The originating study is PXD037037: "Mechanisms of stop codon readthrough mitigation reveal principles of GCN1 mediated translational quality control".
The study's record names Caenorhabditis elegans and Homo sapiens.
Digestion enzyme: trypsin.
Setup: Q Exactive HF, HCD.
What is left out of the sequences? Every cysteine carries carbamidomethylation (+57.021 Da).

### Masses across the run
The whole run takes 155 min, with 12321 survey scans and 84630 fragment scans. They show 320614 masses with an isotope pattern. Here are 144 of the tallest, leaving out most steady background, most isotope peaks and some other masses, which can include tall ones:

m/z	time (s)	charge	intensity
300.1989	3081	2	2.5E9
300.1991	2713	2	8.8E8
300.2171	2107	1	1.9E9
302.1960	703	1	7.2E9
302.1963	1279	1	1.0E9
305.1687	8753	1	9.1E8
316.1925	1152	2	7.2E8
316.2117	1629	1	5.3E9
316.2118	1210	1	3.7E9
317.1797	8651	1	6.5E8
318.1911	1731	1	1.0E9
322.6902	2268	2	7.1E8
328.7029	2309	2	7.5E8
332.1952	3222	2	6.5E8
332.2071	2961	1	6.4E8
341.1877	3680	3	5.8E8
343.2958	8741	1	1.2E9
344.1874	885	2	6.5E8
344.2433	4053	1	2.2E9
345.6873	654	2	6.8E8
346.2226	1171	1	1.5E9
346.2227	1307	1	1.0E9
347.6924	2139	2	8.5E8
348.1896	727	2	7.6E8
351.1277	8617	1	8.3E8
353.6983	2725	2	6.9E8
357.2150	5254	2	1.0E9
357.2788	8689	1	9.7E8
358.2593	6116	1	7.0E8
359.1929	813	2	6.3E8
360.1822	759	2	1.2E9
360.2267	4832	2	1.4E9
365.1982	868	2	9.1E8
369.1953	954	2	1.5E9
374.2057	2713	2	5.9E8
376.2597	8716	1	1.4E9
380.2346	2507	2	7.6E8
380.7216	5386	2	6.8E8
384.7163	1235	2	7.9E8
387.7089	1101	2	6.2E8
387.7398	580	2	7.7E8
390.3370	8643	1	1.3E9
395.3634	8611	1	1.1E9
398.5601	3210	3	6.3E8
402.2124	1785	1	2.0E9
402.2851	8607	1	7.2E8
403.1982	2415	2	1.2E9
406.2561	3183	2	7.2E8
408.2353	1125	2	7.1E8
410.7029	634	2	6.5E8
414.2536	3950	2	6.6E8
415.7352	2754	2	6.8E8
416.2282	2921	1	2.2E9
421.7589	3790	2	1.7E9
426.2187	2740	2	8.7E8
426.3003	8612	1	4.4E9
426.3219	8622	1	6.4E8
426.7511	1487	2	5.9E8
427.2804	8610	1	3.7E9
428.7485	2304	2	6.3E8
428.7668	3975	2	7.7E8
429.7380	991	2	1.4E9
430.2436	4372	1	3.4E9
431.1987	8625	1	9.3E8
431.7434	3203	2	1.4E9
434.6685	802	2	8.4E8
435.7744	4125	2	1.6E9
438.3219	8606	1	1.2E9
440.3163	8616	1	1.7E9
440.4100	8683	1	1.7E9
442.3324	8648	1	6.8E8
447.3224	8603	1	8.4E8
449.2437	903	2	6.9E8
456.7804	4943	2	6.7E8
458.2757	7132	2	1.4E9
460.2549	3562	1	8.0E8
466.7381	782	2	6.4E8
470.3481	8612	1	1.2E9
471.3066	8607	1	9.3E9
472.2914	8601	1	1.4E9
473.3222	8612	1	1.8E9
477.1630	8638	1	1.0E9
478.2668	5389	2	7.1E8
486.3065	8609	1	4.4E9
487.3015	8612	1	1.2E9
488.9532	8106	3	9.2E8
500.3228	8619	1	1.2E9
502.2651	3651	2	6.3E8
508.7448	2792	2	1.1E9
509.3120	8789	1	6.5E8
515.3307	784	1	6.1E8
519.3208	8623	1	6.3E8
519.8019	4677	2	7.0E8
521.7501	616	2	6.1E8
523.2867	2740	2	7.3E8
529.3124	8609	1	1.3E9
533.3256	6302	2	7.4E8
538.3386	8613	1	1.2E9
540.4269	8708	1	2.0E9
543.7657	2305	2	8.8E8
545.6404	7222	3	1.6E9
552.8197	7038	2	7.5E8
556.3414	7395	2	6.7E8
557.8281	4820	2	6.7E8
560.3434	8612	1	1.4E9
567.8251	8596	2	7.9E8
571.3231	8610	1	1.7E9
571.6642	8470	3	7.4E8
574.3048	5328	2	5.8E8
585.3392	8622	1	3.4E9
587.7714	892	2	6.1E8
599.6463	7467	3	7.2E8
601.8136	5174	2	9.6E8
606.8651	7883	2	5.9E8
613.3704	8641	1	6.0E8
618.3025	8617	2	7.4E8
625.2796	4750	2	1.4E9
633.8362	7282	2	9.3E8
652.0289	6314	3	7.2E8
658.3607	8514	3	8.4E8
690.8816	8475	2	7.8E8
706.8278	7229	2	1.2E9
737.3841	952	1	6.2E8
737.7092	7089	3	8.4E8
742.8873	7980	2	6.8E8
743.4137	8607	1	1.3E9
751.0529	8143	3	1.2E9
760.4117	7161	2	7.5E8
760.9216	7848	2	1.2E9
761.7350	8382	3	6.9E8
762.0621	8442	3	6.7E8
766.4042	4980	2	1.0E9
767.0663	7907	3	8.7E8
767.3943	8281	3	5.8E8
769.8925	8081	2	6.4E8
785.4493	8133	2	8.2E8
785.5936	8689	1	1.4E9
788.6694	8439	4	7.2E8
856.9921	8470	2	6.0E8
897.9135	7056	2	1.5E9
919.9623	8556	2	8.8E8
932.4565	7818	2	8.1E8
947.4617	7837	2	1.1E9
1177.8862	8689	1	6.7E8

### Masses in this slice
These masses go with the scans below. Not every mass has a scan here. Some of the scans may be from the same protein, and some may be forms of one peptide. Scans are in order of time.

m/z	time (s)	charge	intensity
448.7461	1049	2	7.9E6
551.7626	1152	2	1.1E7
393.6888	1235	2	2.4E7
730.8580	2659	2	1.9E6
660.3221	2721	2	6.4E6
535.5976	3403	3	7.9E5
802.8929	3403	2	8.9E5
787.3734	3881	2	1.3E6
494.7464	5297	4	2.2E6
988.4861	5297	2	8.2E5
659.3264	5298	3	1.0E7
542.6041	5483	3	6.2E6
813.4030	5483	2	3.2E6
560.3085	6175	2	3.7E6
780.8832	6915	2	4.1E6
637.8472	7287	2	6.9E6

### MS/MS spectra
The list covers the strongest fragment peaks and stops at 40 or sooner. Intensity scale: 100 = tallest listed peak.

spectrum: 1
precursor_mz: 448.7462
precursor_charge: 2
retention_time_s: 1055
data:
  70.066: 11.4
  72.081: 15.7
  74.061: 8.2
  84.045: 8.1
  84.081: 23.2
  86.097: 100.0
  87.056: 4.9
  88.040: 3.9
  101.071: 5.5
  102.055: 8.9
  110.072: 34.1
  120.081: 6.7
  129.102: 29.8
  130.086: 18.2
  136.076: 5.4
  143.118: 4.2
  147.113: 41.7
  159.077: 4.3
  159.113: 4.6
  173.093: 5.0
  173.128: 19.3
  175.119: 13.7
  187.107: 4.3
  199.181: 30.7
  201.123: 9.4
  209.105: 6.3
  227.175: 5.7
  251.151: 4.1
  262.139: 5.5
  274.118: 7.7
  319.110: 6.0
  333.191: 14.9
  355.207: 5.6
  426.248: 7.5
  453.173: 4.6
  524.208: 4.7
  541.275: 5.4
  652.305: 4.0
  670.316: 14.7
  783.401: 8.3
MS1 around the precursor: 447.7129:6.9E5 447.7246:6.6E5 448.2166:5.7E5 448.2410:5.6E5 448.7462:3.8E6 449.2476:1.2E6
Top hit: ILEDAHAK (near certain)
Source protein: Spectrin beta chain (sma-1, G5EFW3)
Ions assigned: {"immonium E-H2O": 84.045, "immonium K-NH3": 84.081, "immonium L/I": 86.097, "immonium D": 88.040, "immonium E": 102.055, "immonium H": 110.072, "y1-H2O+": 129.102, "y1-NH3+": 130.086, "y1+": 147.113, "a2+": 199.181, "y2-NH3+": 201.123, "int AH": 209.105, "b2+": 227.175, "y5-H2O++": 262.139, "y3+": 355.207, "y4+": 426.248, "int EDAH": 453.173, "y5+": 541.275, "y6-H2O+": 652.305, "y6+": 670.316, "y7+": 783.401}

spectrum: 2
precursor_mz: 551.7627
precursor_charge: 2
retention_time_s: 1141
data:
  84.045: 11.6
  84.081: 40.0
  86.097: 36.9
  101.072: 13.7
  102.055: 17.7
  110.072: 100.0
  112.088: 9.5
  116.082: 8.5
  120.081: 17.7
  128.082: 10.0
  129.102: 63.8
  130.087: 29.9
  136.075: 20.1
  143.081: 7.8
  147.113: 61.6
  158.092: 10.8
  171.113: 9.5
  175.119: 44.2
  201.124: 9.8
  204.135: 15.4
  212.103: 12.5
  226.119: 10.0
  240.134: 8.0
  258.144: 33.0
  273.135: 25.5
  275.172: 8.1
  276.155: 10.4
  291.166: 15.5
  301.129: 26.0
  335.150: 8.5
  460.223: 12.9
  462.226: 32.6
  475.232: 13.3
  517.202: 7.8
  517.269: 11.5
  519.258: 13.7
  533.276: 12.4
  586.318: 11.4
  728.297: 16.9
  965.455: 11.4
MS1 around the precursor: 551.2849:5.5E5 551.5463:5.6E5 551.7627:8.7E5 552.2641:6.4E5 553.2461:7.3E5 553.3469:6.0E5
Top hit: HYESPNVEK (near certain)
Source protein: Spectrin beta chain (sma-1, G5EFW3)
Ions assigned: {"immonium E-H2O": 84.045, "immonium K-NH3": 84.081, "immonium E": 102.055, "immonium H": 110.072, "y1-H2O+": 129.102, "y1-NH3+": 130.087, "immonium Y": 136.075, "y1+": 147.113, "int PN": 212.103, "y2-H2O+": 258.144, "a2+": 273.135, "y2+": 276.155, "b2+": 301.129, "b4+": 517.202, "y5+": 586.318, "b6+": 728.297, "y8+": 965.455}

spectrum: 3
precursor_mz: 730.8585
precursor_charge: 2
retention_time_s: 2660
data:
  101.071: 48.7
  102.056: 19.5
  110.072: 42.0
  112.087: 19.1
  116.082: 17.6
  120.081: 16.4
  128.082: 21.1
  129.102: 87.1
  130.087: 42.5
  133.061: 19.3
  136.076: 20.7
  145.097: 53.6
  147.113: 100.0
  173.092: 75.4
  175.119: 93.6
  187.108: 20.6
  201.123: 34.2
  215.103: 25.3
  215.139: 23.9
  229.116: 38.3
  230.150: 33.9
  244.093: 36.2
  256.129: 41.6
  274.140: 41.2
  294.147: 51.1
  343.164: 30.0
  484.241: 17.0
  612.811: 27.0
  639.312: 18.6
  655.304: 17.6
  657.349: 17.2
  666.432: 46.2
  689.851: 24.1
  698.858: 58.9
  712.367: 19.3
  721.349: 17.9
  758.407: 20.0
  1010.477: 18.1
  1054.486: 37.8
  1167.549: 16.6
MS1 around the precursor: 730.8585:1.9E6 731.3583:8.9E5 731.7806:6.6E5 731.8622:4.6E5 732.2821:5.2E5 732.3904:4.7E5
Top hit: TATLDHTANELM(ox)K (near certain)
Source protein: Spectrin beta chain (sma-1, G5EFW3)
Ions assigned: {"immonium E": 102.056, "immonium H": 110.072, "y1-H2O+": 129.102, "y1-NH3+": 130.087, "a2+": 145.097, "y1+": 147.113, "b2+": 173.092, "y2-CH4SO+": 230.150, "b3-H2O+": 256.129, "b3+": 274.140, "y2+": 294.147, "b5-H2O+": 484.241, "b6+": 639.312, "p-CH4SO++": 698.858, "y6+": 721.349, "y7-CH4SO+": 758.407, "b10+": 1054.486, "b11+": 1167.549}

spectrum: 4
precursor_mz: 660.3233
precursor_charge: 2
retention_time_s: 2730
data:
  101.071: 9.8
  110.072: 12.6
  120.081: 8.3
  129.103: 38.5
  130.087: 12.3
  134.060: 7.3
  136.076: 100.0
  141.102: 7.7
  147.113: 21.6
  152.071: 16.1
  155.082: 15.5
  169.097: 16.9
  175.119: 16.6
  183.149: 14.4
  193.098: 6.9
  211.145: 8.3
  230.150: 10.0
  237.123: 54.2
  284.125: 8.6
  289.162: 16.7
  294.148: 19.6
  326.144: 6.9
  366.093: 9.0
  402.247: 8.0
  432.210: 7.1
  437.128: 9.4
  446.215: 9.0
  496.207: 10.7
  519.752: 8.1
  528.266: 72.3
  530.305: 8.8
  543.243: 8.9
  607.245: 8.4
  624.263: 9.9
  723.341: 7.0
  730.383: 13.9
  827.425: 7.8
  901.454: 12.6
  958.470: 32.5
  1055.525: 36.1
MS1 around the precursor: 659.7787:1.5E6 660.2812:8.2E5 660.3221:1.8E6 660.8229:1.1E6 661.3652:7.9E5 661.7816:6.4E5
Top hit: TYPGGNAEQIGGR (near certain)
Source protein: Spectrin beta chain (sma-1, G5EFW3)
Ions assigned: {"immonium Q": 101.071, "immonium Y": 136.076, "int PG": 155.082, "y1+": 175.119, "a2+": 237.123, "y3+": 289.162, "int PGGN": 326.144, "y4+": 402.247, "y11-NH3++": 519.752, "y11++": 528.266, "y5+": 530.305, "y7+": 730.383, "y9+": 901.454, "y10+": 958.470, "y11+": 1055.525}

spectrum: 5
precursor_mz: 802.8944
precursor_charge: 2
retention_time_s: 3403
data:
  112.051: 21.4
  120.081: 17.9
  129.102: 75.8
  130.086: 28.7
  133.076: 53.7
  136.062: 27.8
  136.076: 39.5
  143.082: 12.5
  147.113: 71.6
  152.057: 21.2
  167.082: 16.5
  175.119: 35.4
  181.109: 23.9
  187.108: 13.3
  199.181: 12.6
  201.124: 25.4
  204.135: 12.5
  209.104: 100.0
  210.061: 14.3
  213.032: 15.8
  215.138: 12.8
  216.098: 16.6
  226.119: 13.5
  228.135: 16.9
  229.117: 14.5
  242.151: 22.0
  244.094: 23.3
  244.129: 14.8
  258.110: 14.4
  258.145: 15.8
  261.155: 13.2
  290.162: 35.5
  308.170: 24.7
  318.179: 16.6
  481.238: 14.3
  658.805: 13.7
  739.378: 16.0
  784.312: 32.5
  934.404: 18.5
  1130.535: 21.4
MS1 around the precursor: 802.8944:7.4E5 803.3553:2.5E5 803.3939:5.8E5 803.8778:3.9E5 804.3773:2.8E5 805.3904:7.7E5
Top hit: HAVLEQEM(ox)GLYGNK (very likely)
Source protein: Spectrin beta chain (sma-1, G5EFW3)
Ions assigned: {"y1-H2O+": 129.102, "y1-NH3+": 130.086, "immonium Y": 136.076, "y1+": 147.113, "a2+": 181.109, "b2+": 209.104, "y2-NH3+": 244.129, "y2+": 261.155, "b3-H2O+": 290.162, "b3+": 308.170, "y3+": 318.179, "y4+": 481.238}

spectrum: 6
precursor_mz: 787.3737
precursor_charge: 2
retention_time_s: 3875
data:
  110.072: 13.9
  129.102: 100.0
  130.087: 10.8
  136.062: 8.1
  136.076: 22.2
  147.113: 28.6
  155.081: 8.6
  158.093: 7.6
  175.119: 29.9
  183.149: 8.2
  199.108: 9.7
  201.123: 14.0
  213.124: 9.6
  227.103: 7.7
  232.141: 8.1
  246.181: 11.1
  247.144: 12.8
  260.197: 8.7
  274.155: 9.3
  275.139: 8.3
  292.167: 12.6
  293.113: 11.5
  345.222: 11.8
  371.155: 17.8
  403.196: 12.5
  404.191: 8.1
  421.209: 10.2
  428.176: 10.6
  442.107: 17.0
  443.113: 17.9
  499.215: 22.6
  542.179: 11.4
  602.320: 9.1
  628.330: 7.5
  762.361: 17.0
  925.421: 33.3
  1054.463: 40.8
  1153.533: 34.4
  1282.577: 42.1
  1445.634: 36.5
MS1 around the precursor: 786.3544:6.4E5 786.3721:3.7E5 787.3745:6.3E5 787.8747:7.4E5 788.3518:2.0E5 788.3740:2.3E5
Top hit: KYEVEYCQELGR (near certain)
Source protein: Spectrin beta chain (sma-1, G5EFW3)
Ions assigned: {"immonium Y": 136.076, "y1-NH3+": 158.093, "y1+": 175.119, "y2+": 232.141, "b2-H2O+": 274.155, "b2-NH3+": 275.139, "b2+": 292.167, "int YE": 293.113, "y3+": 345.222, "b3-H2O+": 403.196, "b3+": 421.209, "y5+": 602.320, "y6+": 762.361, "y7+": 925.421, "y8+": 1054.463, "y9+": 1153.533, "y10+": 1282.577, "y11+": 1445.634}

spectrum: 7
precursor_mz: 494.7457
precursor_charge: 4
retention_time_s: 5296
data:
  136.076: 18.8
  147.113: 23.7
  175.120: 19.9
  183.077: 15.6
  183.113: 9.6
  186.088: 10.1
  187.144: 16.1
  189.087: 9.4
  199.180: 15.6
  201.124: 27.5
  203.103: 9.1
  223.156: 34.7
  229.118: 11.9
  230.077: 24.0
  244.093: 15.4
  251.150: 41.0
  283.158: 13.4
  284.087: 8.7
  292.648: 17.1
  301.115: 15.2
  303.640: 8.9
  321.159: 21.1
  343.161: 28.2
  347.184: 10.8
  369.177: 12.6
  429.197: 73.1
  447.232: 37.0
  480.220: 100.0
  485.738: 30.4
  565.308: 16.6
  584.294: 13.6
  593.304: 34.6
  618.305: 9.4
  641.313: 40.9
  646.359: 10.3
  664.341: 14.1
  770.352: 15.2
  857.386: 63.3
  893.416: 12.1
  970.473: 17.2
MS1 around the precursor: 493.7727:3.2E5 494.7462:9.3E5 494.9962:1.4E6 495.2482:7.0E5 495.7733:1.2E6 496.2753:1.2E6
Top hit: HINDIANDLISEGHGQSR (near certain)
Source protein: Spectrin beta chain (sma-1, G5EFW3)
Ions assigned: {"y1+": 175.120, "int IS-H2O": 183.113, "int AN": 186.088, "int IS": 201.124, "a2+": 223.156, "int DI": 229.118, "int ND": 230.077, "b2+": 251.150, "y5++": 292.648, "int AND": 301.115, "y6++": 321.159, "int IND": 343.161, "b3-H2O+": 347.184, "y8++": 429.197, "y4+": 447.232, "b4+": 480.220, "y9++": 485.738, "a5+": 565.308, "y5+": 584.294, "b5+": 593.304, "y6+": 641.313, "b6+": 664.341, "y7+": 770.352, "y8+": 857.386, "b8+": 893.416, "y9+": 970.473}

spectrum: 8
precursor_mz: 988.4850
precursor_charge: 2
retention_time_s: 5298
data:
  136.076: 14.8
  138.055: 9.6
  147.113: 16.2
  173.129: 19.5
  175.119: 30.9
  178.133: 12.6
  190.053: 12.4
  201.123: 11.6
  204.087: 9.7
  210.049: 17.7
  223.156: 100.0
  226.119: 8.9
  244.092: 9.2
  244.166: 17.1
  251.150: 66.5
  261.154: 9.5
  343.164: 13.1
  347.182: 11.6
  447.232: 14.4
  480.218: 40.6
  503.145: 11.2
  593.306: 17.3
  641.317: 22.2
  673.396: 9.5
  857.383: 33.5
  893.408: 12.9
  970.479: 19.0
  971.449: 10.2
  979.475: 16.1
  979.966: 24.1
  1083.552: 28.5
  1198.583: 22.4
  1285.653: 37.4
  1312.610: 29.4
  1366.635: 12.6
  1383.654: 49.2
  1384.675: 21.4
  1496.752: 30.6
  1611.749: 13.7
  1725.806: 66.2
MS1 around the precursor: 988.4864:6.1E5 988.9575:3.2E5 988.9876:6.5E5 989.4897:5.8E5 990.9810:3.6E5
The same neutral mass as scan 7, in a different charge state and at about the same time. Recurring here: that scan's b4+, b5+, b8+, y1+, y4+, y6+, y8+ and y9+.
Top hit: HINDIANDLISEGHGQSR (near certain)
Source protein: Spectrin beta chain (sma-1, G5EFW3)
Ions assigned: {"int IS-CO": 173.129, "y1+": 175.119, "int IS": 201.123, "a2+": 223.156, "b2+": 251.150, "int IND": 343.164, "b3-H2O+": 347.182, "y4+": 447.232, "b4+": 480.218, "b5+": 593.306, "y6+": 641.317, "y8+": 857.383, "b8+": 893.408, "y9+": 970.479, "p-H2O++": 979.475, "p-NH3++": 979.966, "y10+": 1083.552, "y11+": 1198.583, "y12+": 1312.610, "y13-NH3+": 1366.635, "y13+": 1383.654, "y14+": 1496.752, "y15+": 1611.749, "y16+": 1725.806}

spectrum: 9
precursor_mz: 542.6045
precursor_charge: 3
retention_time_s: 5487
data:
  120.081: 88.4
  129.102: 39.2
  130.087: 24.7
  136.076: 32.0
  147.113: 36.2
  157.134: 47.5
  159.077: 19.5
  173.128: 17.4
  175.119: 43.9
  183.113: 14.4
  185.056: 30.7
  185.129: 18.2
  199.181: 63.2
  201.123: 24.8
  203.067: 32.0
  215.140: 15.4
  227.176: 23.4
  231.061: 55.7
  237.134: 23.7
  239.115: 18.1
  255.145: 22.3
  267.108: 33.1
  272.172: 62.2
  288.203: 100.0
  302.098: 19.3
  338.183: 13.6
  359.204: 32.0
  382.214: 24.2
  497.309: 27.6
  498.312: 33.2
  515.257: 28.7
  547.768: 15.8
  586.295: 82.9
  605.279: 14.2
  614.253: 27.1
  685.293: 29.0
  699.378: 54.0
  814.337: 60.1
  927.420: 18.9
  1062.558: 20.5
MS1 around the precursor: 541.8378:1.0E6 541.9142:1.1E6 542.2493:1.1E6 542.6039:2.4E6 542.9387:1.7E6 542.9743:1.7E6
Top hit: HEAFEAEIIANEPR (near certain)
Source protein: Spectrin beta chain (sma-1, G5EFW3)
Ions assigned: {"immonium F": 120.081, "int IA-CO": 157.134, "y1+": 175.119, "int IA": 185.129, "int II-CO": 199.181, "int II": 227.176, "a2+": 239.115, "y2-NH3+": 255.145, "b2+": 267.108, "y2+": 272.172, "y4+": 515.257, "y5+": 586.295, "b5+": 614.253, "b6+": 685.293, "y6+": 699.378, "b7+": 814.337, "b8+": 927.420}

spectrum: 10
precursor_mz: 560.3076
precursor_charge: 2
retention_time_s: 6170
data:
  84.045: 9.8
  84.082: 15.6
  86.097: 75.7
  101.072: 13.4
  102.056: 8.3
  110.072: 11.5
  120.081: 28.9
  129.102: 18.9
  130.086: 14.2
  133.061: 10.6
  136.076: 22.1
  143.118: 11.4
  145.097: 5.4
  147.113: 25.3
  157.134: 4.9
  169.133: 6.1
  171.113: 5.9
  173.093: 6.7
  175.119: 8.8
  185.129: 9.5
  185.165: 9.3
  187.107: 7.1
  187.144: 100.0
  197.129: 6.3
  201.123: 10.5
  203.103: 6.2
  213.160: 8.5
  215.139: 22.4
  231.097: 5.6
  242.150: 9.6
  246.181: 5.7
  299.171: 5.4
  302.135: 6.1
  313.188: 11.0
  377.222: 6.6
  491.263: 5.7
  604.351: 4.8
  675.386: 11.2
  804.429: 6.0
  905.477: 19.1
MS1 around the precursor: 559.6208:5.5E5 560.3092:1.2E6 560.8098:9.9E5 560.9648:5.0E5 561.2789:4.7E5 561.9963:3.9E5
Top hit: TLTEALNMVK (near certain)
Source protein: Spectrin beta chain (sma-1, G5EFW3)
Ions assigned: {"immonium E-H2O": 84.045, "immonium K-NH3": 84.082, "immonium L/I": 86.097, "immonium E": 102.056, "y1-H2O+": 129.102, "y1-NH3+": 130.086, "y1+": 147.113, "int AL-CO": 157.134, "int AL": 185.129, "a2+": 187.144, "b2-H2O+": 197.129, "int TE-CO": 203.103, "b2+": 215.139, "int TE": 231.097, "y2+": 246.181, "int ALN": 299.171, "int TEA": 302.135, "y3+": 377.222, "y4+": 491.263, "y5+": 604.351, "y6+": 675.386, "y7+": 804.429, "y8+": 905.477}

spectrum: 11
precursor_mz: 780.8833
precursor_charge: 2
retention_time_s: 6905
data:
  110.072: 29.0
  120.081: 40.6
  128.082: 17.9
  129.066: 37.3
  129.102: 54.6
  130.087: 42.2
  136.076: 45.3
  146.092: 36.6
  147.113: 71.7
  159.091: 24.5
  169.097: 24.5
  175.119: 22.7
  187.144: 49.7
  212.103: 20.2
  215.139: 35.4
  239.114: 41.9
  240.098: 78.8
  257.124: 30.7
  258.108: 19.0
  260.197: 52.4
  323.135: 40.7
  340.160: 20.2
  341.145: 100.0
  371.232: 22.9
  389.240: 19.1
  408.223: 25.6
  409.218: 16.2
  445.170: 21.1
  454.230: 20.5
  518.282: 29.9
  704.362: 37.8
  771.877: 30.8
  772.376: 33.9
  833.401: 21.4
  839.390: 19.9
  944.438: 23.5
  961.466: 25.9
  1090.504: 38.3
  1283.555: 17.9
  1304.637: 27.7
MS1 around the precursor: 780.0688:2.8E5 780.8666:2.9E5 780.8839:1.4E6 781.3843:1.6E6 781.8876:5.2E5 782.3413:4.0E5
Top hit: QQTLEQEWEELK (near certain)
Source protein: Spectrin beta chain (sma-1, G5EFW3)
Ions assigned: {"y1-H2O+": 129.102, "y1-NH3+": 130.087, "y1+": 147.113, "immonium W": 159.091, "int TL-CO": 187.144, "int TL": 215.139, "b2-H2O+": 239.114, "b2-NH3+": 240.098, "b2+": 257.124, "int EQ": 258.108, "y2+": 260.197, "b3-H2O+": 340.160, "b3-NH3+": 341.145, "y3-H2O+": 371.232, "y3+": 389.240, "int EWE": 445.170, "b4-NH3+": 454.230, "y4+": 518.282, "y5+": 704.362, "p-H2O++": 771.877, "p-H2O++ isotope": 772.376, "y6+": 833.401, "b7-H2O+": 839.390, "y7-NH3+": 944.438, "y7+": 961.466, "y8+": 1090.504, "b10-H2O+": 1283.555, "y10+": 1304.637}

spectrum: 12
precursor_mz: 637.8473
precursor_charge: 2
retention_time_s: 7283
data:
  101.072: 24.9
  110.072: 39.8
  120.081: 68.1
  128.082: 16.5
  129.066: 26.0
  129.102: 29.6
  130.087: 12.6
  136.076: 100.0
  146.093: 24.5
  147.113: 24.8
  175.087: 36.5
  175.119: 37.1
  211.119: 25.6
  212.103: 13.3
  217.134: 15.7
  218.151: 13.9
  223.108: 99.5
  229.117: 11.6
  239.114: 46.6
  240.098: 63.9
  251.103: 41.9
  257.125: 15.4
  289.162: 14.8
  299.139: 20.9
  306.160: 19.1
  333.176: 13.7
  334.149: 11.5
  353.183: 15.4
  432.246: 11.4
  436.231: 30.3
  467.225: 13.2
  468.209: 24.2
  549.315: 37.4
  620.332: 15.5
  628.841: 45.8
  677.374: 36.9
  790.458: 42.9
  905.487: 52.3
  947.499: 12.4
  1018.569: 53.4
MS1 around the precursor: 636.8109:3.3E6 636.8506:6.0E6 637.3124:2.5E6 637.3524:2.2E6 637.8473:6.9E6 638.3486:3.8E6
Top hit: QQLDLQLFNR (near certain)
Source protein: Spectrin beta chain (sma-1, G5EFW3)
Ions assigned: {"a1+": 101.072, "immonium F": 120.081, "y1+": 175.119, "int LD": 229.117, "b2-H2O+": 239.114, "b2-NH3+": 240.098, "b2+": 257.125, "y2+": 289.162, "b3-NH3+": 353.183, "y3+": 436.231, "b4-H2O+": 467.225, "b4-NH3+": 468.209, "y4+": 549.315, "p-H2O++": 628.841, "y5+": 677.374, "y6+": 790.458, "y7+": 905.487, "y8+": 1018.569}

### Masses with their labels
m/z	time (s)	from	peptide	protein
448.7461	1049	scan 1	ILEDAHAK	sma-1
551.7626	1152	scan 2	HYESPNVEK	sma-1
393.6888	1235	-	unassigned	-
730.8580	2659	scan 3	TATLDHTANELM(ox)K	sma-1
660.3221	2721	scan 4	TYPGGNAEQIGGR	sma-1
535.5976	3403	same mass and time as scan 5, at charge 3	HAVLEQEM(ox)GLYGNK	sma-1
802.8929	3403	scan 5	HAVLEQEM(ox)GLYGNK	sma-1
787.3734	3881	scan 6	KYEVEYCQELGR	sma-1
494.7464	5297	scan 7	HINDIANDLISEGHGQSR	sma-1
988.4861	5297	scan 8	HINDIANDLISEGHGQSR	sma-1
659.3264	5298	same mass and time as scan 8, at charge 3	HINDIANDLISEGHGQSR	sma-1
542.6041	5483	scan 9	HEAFEAEIIANEPR	sma-1
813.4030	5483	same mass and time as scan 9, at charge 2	HEAFEAEIIANEPR	sma-1
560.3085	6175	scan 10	TLTEALNMVK	sma-1
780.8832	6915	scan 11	QQTLEQEWEELK	sma-1
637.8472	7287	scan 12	QQLDLQLFNR	sma-1

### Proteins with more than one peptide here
- Scans 1, 2, 3, 4, 5, 6, 7, 8, 9, 10, 11 and 12: 11 peptides of Spectrin beta chain (sma-1, G5EFW3). These scans cover residues 1094-1111, 1292-1303, 1342-1351, 1493-1506, 1522-1530, 1565-1572, 1599-1612, 1694-1703, 2049-2073 and 2249-2261 of its 4166 residues.